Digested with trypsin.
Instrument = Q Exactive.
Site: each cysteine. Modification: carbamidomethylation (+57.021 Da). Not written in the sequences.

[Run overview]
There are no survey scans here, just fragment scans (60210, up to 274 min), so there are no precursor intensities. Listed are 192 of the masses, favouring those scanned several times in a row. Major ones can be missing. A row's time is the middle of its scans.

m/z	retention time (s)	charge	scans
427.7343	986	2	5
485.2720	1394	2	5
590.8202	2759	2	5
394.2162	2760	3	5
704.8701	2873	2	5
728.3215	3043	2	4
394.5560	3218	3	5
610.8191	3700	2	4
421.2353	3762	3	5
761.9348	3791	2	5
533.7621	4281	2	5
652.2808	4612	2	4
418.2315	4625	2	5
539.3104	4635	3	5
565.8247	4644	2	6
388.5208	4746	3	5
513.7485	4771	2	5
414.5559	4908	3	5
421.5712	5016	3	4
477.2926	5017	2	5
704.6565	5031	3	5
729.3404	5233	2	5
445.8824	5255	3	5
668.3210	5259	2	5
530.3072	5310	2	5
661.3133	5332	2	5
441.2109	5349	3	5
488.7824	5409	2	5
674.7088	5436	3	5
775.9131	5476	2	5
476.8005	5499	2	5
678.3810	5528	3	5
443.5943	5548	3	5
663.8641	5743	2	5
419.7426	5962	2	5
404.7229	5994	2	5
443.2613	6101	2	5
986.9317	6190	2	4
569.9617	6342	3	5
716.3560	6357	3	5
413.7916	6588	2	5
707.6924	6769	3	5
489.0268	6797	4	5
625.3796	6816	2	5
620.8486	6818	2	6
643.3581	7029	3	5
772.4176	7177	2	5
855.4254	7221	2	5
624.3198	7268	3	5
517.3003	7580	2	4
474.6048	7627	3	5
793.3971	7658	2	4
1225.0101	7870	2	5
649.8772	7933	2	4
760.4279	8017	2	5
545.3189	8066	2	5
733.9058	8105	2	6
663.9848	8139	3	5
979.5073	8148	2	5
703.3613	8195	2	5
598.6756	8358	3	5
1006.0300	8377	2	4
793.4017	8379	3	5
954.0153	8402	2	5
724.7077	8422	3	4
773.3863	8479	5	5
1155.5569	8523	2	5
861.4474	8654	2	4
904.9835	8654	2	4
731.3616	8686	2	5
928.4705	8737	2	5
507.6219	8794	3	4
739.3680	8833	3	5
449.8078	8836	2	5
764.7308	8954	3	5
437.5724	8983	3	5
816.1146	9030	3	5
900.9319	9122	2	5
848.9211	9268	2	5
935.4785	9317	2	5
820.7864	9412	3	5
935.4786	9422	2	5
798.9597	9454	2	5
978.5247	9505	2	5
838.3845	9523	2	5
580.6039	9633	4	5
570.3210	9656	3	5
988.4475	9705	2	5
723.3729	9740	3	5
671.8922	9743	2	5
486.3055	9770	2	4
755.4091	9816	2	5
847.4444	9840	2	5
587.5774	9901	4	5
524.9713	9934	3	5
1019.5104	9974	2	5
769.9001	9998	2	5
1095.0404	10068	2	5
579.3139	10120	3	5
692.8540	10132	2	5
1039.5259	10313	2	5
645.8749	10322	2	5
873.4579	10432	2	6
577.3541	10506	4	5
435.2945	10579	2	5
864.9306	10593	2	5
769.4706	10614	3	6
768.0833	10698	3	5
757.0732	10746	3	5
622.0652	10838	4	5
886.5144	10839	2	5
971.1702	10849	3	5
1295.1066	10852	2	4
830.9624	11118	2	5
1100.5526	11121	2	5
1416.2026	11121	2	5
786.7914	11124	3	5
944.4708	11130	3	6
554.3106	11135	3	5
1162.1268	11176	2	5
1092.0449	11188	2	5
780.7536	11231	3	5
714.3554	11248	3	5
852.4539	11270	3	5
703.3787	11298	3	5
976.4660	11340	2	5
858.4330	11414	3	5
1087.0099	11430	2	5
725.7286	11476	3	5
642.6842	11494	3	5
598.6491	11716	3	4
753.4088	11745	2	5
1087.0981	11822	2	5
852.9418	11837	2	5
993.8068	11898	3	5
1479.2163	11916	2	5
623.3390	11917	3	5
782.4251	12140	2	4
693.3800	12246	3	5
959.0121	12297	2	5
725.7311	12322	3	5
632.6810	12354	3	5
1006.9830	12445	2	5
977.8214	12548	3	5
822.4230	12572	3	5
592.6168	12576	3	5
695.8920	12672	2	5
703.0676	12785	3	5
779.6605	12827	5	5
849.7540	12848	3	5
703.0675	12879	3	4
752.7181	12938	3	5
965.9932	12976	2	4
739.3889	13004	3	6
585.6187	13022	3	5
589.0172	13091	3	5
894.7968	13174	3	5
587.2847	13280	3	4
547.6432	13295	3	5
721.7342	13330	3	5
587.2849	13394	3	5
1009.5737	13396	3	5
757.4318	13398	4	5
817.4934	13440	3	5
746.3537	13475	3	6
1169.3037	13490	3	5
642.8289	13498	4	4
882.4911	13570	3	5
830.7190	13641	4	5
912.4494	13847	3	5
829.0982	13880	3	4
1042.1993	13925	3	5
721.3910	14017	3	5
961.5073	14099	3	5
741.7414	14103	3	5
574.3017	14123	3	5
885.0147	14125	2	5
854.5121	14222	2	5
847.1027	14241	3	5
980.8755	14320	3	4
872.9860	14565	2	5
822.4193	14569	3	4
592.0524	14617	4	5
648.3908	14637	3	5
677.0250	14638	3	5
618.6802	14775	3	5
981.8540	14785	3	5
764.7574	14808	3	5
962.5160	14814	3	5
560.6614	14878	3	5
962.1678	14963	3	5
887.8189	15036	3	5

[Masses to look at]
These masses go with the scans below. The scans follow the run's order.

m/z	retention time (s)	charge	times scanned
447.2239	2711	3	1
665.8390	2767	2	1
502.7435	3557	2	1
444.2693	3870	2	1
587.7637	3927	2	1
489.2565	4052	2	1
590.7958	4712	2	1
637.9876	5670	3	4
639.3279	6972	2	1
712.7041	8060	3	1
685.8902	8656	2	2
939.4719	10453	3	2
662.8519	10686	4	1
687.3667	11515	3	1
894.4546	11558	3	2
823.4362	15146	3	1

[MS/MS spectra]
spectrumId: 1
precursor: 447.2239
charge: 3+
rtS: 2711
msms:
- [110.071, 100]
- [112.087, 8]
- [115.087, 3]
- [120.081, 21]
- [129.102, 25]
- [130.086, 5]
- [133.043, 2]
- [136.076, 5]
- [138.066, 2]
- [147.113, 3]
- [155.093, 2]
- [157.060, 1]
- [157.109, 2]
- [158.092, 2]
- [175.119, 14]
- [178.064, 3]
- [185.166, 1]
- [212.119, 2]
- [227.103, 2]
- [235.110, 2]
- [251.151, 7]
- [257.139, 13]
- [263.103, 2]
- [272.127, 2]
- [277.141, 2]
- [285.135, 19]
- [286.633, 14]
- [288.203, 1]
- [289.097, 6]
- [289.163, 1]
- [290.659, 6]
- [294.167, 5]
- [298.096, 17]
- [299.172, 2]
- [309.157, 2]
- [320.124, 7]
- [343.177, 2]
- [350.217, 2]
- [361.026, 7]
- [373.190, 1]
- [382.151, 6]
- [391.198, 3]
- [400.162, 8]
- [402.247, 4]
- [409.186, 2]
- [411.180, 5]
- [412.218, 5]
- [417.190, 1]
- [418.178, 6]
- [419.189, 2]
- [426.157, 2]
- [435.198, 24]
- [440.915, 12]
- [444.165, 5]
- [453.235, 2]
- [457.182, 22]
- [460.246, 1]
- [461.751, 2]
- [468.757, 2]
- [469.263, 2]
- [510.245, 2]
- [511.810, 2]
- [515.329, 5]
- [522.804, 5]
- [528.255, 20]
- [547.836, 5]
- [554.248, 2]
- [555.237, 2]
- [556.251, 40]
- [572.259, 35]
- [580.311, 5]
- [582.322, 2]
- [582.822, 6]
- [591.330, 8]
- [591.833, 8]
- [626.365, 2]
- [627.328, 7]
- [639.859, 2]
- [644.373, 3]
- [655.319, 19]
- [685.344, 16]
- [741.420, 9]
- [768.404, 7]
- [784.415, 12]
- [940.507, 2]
Peaks accounted for:
y1 147.113
y3 435.198
y4 572.259
y4²⁺ 286.633
y5 685.344
y5²⁺ 343.177
y6 784.415
y8 940.507
b2 285.135
b3 400.162
b4 457.182
b5 556.251
b6 655.319
b7 768.404
b8²⁺ 453.235
y1-H2O 129.102
y1-NH3 130.086
y3-H2O 417.190
y3-NH3 418.178
y4-H2O 554.248
y4-NH3 555.237
b3-H2O 382.151
a2 257.139
a5 528.255
a6 627.328
int(FD-CO) 235.110
int(LH) 251.151
int(FD) 263.103
int(CQ) 289.097
int(HC) 298.096
int(FDG) 320.124
int(VLH) 350.217
int(LHC) 411.180
int(FDGV) 419.189
int(HCQ) 426.157
int(VLHC) 510.245
immonium H 110.071
immonium F 120.081
immonium C(cam) 133.043
Possible sequences:
* HFDGVVLHCQK, near certain, 99%
Probable second peptide in the scan: RHFRPELLNR (3+, m/z 446.59): y1 175.119, y2 289.163, b2 294.167, y3 402.247, y4 515.329, y5 644.373, y6 741.420

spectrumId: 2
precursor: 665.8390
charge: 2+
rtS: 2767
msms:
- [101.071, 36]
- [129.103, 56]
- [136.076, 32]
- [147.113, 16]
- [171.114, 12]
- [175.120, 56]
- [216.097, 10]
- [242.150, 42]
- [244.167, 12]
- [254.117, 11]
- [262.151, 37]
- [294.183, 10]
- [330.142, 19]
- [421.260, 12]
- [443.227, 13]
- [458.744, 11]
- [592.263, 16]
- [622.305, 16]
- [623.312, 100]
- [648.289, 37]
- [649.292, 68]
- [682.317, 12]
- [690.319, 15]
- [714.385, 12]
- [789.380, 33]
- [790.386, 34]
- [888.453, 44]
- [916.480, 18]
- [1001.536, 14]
Peaks accounted for:
y1 175.120
y2 262.151
y7 690.319
y8 789.380
y9 888.453
y10 1001.536
b3 330.142
b4 443.227
immonium Q 101.071
y8 iso1 790.386
Possible sequences:
* NSQLVVANAGDSR, near certain, 99%

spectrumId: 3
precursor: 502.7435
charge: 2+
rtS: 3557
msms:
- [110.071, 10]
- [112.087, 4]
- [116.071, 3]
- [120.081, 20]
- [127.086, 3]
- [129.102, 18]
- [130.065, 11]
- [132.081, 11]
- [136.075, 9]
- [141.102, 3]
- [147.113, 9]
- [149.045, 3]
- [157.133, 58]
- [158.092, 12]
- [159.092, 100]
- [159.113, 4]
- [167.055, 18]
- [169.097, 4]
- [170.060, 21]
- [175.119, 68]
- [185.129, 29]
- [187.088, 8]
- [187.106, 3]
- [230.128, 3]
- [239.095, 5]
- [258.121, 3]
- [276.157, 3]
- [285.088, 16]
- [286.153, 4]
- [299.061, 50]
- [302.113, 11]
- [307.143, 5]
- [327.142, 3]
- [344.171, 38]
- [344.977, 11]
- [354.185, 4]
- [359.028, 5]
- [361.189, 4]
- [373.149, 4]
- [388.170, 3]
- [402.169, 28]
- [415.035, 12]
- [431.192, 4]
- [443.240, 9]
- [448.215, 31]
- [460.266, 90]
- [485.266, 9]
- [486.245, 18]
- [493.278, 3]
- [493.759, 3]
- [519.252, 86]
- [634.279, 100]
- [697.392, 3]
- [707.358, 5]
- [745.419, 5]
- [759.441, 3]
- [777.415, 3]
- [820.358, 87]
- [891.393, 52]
Peaks accounted for:
y1 175.119
y4 448.215
y5 519.252
y6 634.279
y7 820.358
y8 891.393
b2 185.129
y1-NH3 158.092
y2-H2O 286.153
y4-NH3 431.192
y7-NH3²⁺ 402.169
a2 157.133
int(WD) 302.113
int(AWD) 373.149
immonium R-NH3 112.087
immonium W 159.092
Possible sequences:
* IAWDASGER, near certain, 99%

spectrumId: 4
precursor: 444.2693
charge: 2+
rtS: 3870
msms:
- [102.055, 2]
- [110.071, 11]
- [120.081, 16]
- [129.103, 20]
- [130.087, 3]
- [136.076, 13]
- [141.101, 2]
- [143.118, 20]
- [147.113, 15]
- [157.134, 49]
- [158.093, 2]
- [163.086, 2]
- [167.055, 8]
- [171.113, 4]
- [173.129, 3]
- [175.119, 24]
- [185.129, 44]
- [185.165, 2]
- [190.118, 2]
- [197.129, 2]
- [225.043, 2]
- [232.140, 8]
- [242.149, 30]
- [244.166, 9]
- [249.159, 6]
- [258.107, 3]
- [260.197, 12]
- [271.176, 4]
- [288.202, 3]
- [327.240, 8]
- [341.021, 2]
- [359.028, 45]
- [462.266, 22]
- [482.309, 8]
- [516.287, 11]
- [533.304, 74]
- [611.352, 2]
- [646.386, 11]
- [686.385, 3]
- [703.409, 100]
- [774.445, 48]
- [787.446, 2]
Peaks accounted for:
y1 175.119
y2 288.202
y4 462.266
y5 533.304
y6 646.386
y7 703.409
b2 185.129
b3 242.149
y1-NH3 158.093
y2-NH3 271.176
y7-NH3 686.385
a2 157.134
int(LG-CO) 143.118
int(LG) 171.113
Possible sequences:
* ALGIASSIR, very likely, 95%

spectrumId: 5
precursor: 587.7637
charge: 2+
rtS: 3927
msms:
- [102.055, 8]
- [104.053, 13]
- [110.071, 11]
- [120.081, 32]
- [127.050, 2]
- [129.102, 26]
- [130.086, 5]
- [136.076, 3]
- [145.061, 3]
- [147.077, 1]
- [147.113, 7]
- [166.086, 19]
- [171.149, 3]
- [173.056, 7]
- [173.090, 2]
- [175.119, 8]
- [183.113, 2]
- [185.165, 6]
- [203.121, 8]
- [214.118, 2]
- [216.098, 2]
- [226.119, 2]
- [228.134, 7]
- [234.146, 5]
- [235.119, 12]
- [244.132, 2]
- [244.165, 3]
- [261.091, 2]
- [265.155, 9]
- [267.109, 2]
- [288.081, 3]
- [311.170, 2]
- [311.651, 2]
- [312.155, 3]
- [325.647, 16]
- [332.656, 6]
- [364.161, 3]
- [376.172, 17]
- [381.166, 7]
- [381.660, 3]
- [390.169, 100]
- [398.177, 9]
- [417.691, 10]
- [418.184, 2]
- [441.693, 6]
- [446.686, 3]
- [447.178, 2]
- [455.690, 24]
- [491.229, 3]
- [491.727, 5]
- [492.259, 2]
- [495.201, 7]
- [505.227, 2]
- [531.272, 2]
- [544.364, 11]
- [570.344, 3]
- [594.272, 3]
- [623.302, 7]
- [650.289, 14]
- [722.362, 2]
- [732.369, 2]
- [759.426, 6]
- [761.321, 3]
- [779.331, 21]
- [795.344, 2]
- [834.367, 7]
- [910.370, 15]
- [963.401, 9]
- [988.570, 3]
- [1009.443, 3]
Peaks accounted for:
y1 166.086
y2 265.155
b2 173.056
b3 288.081
b6 650.289
b6²⁺ 325.647
b7 779.331
b7²⁺ 390.169
b8 910.370
b8²⁺ 455.690
b9 1009.443
b9²⁺ 505.227
b7-H2O 761.321
b7-H2O²⁺ 381.166
b7-NH3²⁺ 381.660
b8-H2O²⁺ 446.686
b8-NH3²⁺ 447.178
a2 145.061
int(PH) 235.119
int(EM) 261.091
int(HE) 267.109
int(PHE) 364.161
int(KPHE) 492.259
int(PHEM) 495.201
int(PHEMV) 594.272
immonium E 102.055
immonium M 104.053
immonium H 110.071
immonium F 120.081
Possible sequences:
* DGDKPHEMVF, near certain, 99%

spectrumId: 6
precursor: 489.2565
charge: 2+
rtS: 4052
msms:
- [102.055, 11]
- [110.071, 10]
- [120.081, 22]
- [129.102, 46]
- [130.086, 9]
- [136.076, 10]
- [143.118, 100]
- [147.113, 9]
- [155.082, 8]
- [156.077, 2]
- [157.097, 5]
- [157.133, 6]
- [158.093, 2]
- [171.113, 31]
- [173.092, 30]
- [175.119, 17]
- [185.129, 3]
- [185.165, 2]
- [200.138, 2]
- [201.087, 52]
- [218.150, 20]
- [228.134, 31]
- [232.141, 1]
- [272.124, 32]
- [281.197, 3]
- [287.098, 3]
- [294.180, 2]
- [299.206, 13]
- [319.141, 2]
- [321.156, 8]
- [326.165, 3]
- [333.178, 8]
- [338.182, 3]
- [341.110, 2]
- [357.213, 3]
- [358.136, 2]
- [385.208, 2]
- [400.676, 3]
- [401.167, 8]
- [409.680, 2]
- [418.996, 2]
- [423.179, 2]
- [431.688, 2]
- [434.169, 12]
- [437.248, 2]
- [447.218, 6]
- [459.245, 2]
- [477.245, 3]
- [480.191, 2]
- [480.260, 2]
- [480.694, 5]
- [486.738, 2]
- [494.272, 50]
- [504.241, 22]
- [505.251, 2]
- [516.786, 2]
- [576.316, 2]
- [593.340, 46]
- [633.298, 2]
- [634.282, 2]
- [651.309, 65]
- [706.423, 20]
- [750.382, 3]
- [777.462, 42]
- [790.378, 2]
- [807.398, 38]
Peaks accounted for:
y1 147.113
y2 218.150
y3 333.178
y4 447.218
y5 504.241
y6 651.309
y7 750.382
y8 807.398
b2 171.113
b3 228.134
y1-H2O 129.102
y1-NH3 130.086
y6-H2O 633.298
y6-NH3 634.282
y8-NH3 790.378
a2 143.118
a3 200.138
int(GV) 157.097
int(GND) 287.098
int(FGN) 319.141
int(GNDA) 358.136
int(FGND) 434.169
immonium F 120.081
Possible sequences:
* GIGVFGNDAK, near certain, 99%
Probable second peptide in the scan: AEALVGVYR (2+, m/z 489.27): y1 175.119, b2 201.087, b3 272.124, y2 338.182, b4 385.208, y3 437.248, y4 494.272, y5 593.340, y6 706.423, y7 777.462

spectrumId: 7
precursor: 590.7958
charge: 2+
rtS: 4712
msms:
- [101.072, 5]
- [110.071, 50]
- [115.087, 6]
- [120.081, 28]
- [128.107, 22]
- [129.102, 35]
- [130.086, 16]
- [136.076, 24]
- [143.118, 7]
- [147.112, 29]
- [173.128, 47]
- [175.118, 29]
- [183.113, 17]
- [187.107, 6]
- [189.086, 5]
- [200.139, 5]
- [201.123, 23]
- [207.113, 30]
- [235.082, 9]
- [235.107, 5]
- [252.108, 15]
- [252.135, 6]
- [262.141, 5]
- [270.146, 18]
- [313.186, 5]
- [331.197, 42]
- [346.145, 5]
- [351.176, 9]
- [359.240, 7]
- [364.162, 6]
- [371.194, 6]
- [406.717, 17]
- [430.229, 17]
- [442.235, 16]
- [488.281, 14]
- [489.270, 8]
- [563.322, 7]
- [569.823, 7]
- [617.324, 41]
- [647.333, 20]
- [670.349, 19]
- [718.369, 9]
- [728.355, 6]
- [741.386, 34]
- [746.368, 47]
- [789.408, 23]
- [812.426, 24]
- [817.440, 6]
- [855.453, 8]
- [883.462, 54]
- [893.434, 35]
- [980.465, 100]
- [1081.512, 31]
Peaks accounted for:
y1 175.118
y3 359.240
y4 488.281
y5 617.324
y6 746.368
y7 893.434
y8 980.465
y9 1081.512
b2 201.123
y6-H2O 728.355
b2-H2O 183.113
b3-H2O 270.146
a2 173.128
int(TS) 189.086
int(SF-CO) 207.113
int(SF) 235.107
immonium F 120.081
Possible sequences:
* VTSFEEEALR, near certain, 99%

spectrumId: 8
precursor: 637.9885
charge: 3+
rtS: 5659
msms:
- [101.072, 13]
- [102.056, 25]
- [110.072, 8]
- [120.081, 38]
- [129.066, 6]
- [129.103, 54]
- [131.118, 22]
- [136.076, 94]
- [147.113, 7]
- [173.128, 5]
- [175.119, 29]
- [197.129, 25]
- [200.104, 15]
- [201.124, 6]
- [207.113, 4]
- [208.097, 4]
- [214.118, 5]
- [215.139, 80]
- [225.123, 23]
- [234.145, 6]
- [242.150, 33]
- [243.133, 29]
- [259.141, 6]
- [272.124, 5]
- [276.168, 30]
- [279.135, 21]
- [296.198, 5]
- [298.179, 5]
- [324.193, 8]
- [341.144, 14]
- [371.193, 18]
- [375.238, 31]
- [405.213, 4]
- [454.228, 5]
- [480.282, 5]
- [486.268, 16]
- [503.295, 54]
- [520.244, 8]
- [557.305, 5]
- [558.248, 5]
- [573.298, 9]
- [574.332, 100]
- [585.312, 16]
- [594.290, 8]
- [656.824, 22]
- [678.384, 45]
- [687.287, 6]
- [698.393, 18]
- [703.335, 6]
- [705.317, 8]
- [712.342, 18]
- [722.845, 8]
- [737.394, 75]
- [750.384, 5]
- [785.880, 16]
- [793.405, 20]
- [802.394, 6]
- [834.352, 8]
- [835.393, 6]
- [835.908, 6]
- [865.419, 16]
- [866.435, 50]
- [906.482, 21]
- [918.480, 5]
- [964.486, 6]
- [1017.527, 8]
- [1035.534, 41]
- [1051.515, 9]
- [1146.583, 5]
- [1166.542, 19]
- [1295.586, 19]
Peaks accounted for:
y1 175.119
y2 276.168
y3 375.238
y4 503.295
y5 574.332
y6 737.394
y7 866.435
y9 1051.515
y10 1166.542
y11 1295.586
y12²⁺ 712.342
y13²⁺ 785.880
b2 243.133
y2-NH3 259.141
y4-NH3 486.268
y5-NH3 557.305
y12-H2O²⁺ 703.335
b2-H2O 225.123
b3-H2O 324.193
a1 102.056
a2 215.139
int(VT-CO) 173.128
int(AQ) 200.104
int(VT) 201.124
int(FKE) 405.213
int(FKED) 520.244
immonium Q 101.072
immonium F 120.081
immonium Y 136.076
Possible sequences:
* ELVFKEDGQEYAQVTR, near certain, 99%

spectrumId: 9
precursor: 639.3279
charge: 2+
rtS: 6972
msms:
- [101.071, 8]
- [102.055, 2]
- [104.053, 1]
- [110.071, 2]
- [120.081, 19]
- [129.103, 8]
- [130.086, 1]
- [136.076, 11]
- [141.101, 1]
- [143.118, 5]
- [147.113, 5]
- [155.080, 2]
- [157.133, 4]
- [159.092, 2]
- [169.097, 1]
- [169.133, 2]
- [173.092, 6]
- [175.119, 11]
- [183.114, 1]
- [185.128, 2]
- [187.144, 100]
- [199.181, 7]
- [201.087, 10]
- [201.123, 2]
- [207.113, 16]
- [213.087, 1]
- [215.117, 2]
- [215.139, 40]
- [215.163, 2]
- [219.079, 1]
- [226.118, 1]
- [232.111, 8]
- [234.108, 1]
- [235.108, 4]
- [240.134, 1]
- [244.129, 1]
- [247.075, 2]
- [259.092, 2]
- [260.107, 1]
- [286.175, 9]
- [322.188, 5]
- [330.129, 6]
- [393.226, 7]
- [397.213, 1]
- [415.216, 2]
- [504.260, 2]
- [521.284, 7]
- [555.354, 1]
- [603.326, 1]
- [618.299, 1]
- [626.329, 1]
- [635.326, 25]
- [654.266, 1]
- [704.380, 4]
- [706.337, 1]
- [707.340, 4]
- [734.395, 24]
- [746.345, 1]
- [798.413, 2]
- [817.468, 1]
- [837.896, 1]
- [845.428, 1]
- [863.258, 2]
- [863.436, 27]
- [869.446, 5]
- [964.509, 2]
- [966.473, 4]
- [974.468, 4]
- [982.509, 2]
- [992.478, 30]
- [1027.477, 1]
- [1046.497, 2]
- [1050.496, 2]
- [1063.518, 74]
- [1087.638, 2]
Peaks accounted for:
y1 175.119
y2 322.188
y3 393.226
y4 521.284
y5 635.326
y6 734.395
y7 863.436
y8 992.478
y9 1063.518
b2 215.139
b3 286.175
b4 415.216
y4-NH3 504.260
y5-NH3 618.299
y7-H2O 845.428
y8-H2O 974.468
y9-NH3 1046.497
b4-H2O 397.213
a2 187.144
int(LA-CO) 157.133
int(AE-CO) 173.092
int(LA) 185.128
int(AE) 201.087
int(EE) 259.092
int(AEE) 330.129
immonium Q 101.071
immonium E 102.055
immonium F 120.081
Possible sequences:
* TLAEEVNQAFR, near certain, 99%

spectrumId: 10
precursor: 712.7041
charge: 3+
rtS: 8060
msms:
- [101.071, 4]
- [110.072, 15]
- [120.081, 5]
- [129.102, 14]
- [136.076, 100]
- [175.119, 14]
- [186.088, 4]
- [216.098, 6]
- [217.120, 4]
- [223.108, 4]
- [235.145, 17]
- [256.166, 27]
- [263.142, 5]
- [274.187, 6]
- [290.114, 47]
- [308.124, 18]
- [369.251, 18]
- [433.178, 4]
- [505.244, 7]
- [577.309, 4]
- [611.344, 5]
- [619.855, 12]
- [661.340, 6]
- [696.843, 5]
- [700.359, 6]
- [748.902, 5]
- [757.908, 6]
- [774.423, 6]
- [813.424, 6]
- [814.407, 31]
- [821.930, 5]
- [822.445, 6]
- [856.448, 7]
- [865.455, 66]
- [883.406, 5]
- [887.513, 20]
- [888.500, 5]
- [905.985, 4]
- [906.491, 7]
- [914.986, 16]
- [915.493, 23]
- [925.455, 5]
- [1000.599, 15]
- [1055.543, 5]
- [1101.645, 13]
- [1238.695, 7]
Peaks accounted for:
y4 505.244
y5 661.340
y6 774.423
y7 887.513
y8 1000.599
y9 1101.645
y10 1238.695
y10²⁺ 619.855
y12²⁺ 757.908
y13²⁺ 821.930
y14²⁺ 865.455
y15²⁺ 914.986
b3 308.124
b16²⁺ 915.493
y1-H2O 129.102
y10-NH3²⁺ 611.344
y12-H2O²⁺ 748.902
y13-NH3²⁺ 813.424
y15-H2O²⁺ 905.985
b3-H2O 290.114
b15-NH3²⁺ 856.448
b16-H2O²⁺ 906.491
int(SQ) 216.098
immonium Q 101.071
immonium H 110.072
immonium F 120.081
immonium Y 136.076
Possible sequences:
* GSYVSQFEHTILLRPTCK, near certain, 99%

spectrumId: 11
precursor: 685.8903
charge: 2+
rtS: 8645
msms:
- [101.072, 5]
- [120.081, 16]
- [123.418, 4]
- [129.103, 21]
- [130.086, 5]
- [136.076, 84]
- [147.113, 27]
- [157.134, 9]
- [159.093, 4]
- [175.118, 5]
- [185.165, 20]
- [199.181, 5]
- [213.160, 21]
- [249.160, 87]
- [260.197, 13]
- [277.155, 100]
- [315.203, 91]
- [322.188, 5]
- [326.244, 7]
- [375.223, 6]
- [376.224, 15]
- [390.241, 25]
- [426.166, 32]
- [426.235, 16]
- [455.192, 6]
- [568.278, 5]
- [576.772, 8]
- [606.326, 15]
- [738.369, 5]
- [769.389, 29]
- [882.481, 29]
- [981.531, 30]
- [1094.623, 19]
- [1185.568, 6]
Peaks accounted for:
y1 147.113
y3 315.203
y5 606.326
y6 769.389
y7 882.481
y8 981.531
y9 1094.623
b2 277.155
b3 390.241
y1-H2O 129.103
y1-NH3 130.086
y4-NH3 426.235
a2 249.160
int(IV-CO) 185.165
int(IV) 213.160
int(LIV) 326.244
int(VLY) 376.224
int(YYQ) 455.192
int(LYYQ) 568.278
immonium Q 101.072
immonium Y 136.076
Possible sequences:
* YLIVLYYQPAK, near certain, 99%

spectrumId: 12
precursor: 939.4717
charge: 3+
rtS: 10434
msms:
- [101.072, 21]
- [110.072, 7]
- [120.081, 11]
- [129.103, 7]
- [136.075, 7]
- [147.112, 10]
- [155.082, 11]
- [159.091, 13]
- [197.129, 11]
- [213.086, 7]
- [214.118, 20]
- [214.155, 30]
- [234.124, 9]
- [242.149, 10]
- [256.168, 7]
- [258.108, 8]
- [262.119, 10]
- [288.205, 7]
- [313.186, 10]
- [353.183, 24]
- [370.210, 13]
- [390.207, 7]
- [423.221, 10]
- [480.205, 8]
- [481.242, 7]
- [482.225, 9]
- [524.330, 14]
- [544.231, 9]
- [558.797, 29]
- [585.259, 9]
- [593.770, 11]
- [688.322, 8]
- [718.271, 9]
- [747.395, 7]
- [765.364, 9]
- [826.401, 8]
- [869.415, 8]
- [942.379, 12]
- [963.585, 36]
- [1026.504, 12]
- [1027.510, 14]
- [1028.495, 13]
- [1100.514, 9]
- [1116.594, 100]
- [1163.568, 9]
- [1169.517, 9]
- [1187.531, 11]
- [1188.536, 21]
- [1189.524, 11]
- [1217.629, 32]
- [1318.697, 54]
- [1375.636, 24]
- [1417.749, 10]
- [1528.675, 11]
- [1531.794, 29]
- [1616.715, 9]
Peaks accounted for:
y2 288.205
y4 524.330
y9 1116.594
y9²⁺ 558.797
y10 1217.629
y11 1318.697
y12 1417.749
y13 1531.794
b2 242.149
b3 370.210
b3-NH3 353.183
b4-H2O 481.242
b4-NH3 482.225
b7-NH3 942.379
b9-NH3 1169.517
a1 101.072
a2 214.155
int(VN) 214.118
int(QE) 258.108
int(VVN) 313.186
immonium H 110.072
immonium F 120.081
immonium Y 136.075
immonium W 159.091
Possible sequences:
* QIQECNWQVVNVTTPANYFHVLR, very likely, 90%

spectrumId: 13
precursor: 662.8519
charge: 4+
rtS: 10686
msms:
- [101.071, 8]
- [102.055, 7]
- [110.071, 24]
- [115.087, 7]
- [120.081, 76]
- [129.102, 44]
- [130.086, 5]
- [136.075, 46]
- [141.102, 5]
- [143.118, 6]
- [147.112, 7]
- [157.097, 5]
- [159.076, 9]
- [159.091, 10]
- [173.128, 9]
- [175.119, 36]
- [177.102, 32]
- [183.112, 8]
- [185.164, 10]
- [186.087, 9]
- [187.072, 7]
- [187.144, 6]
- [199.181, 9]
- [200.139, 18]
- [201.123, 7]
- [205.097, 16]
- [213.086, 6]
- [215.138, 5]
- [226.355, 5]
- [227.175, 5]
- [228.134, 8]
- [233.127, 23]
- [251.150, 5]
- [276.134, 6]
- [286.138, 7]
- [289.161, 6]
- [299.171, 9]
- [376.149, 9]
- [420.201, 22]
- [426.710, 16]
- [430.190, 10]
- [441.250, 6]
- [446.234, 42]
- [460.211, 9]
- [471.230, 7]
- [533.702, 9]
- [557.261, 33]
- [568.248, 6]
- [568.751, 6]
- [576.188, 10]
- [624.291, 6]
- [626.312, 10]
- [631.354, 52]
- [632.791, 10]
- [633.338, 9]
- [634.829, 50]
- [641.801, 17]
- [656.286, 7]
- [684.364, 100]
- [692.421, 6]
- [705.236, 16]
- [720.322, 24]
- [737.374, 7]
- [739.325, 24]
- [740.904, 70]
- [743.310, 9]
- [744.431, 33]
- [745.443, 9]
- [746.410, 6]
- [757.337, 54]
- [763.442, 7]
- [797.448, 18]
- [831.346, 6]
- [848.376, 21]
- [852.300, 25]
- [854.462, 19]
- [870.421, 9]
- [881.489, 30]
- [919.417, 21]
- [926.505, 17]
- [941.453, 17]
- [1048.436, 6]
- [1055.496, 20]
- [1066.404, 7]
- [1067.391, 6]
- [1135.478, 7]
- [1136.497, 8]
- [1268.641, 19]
Peaks accounted for:
y1 175.119
y4 446.234
y6 631.354
y7 744.431
y8 881.489
y8²⁺ 441.250
y11 1268.641
y11²⁺ 634.829
y12²⁺ 684.364
y13²⁺ 740.904
y14²⁺ 797.448
y15²⁺ 854.462
b2 187.072
b4 430.190
b6 656.286
b7 757.337
b8 870.421
b9 941.453
b9²⁺ 471.230
b10 1055.496
y11-NH3²⁺ 626.312
b7-H2O 739.325
b8-H2O²⁺ 426.710
a2 159.076
int(AN) 186.087
int(TL-CO) 187.144
int(LI-CO) 199.181
int(AK) 200.139
int(DP) 213.086
int(TL) 215.138
int(LI) 227.175
int(NL) 228.134
int(LH) 251.150
int(LAN) 299.171
immonium E 102.055
immonium H 110.071
Possible sequences:
* DAKDPETLANLIVCNLHLGKPSSR, near certain, 99%

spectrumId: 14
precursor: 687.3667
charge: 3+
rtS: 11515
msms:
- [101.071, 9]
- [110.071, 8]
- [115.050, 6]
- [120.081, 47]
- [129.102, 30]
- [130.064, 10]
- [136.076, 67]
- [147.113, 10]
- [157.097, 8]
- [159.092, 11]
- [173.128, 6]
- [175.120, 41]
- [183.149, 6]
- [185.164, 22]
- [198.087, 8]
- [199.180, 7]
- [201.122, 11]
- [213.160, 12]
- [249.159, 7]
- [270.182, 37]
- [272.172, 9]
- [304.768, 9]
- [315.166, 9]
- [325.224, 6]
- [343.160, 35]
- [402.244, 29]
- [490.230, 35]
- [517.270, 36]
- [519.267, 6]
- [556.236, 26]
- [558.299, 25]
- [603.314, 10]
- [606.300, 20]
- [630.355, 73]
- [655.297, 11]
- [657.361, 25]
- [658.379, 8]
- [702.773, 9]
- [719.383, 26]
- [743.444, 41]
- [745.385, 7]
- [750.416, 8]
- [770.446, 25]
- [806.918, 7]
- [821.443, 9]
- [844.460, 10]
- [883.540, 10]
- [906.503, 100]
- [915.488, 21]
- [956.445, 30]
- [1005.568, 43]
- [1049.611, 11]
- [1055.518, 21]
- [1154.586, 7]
Peaks accounted for:
y1 175.120
y3 402.244
y4 517.270
y5 630.355
y6 743.444
y7 906.503
y8 1005.568
b2 213.160
b3 270.182
b10 956.445
b11 1055.518
b12 1154.586
y15-H2O²⁺ 821.443
a2 185.164
int(GG) 115.050
int(DQV) 343.160
int(PDTGGQ) 556.236
immonium Q 101.071
immonium Y 136.076
Possible sequences:
* VLGMPDTGGQVVYILDQVR, near certain, 99%

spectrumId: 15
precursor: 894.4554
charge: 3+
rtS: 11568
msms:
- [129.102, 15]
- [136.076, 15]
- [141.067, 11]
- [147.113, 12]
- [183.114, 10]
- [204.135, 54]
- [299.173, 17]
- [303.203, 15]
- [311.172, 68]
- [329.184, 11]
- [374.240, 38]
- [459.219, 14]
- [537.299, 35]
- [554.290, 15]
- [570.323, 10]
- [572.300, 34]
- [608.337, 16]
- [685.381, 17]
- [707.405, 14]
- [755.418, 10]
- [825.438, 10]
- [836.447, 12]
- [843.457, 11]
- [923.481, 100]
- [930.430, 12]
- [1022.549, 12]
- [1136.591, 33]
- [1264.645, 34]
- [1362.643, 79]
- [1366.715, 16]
Peaks accounted for:
y1 147.113
y2 204.135
y3 303.203
y4 374.240
y5 537.299
y6 608.337
y7 707.405
y8 836.447
y9 923.481
y10 1022.549
y11 1136.591
y13 1264.645
b6 572.300
b7 685.381
b9 843.457
y1-H2O 129.102
b2-H2O 183.114
b6-H2O 554.290
b9-H2O 825.438
immonium Y 136.076
Possible sequences:
* ISSVNAISALCEATGANVSEVAYAVGK, near certain, 99%

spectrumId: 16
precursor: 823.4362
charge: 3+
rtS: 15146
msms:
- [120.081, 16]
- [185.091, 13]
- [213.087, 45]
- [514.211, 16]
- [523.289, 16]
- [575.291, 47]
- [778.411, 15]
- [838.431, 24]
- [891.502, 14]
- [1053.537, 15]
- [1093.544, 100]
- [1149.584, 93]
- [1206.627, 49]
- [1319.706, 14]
Peaks accounted for:
y5 523.289
y8 838.431
y11 1149.584
y11²⁺ 575.291
b7 778.411
b8 891.502
b10 1093.544
b11 1206.627
b12 1319.706
int(PD-CO) 185.091
int(PD) 213.087
immonium F 120.081
Possible sequences:
* IIDLHDALSDLLPDVSDIFAASK, very likely, 90%

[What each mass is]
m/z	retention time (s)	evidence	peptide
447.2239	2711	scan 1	HFDGVVLHCQK
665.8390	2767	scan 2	NSQLVVANAGDSR
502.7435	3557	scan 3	IAWDASGER
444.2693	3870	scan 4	ALGIASSIR
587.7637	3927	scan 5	DGDKPHEMVF
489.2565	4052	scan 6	GIGVFGNDAK
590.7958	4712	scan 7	VTSFEEEALR
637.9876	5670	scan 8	ELVFKEDGQEYAQVTR
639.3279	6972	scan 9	TLAEEVNQAFR
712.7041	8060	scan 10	GSYVSQFEHTILLRPTCK
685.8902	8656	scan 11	YLIVLYYQPAK
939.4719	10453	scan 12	QIQECNWQVVNVTTPANYFHVLR
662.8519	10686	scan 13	DAKDPETLANLIVCNLHLGKPSSR
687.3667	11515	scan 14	VLGMPDTGGQVVYILDQVR
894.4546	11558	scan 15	ISSVNAISALCEATGANVSEVAYAVGK
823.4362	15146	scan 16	IIDLHDALSDLLPDVSDIFAASK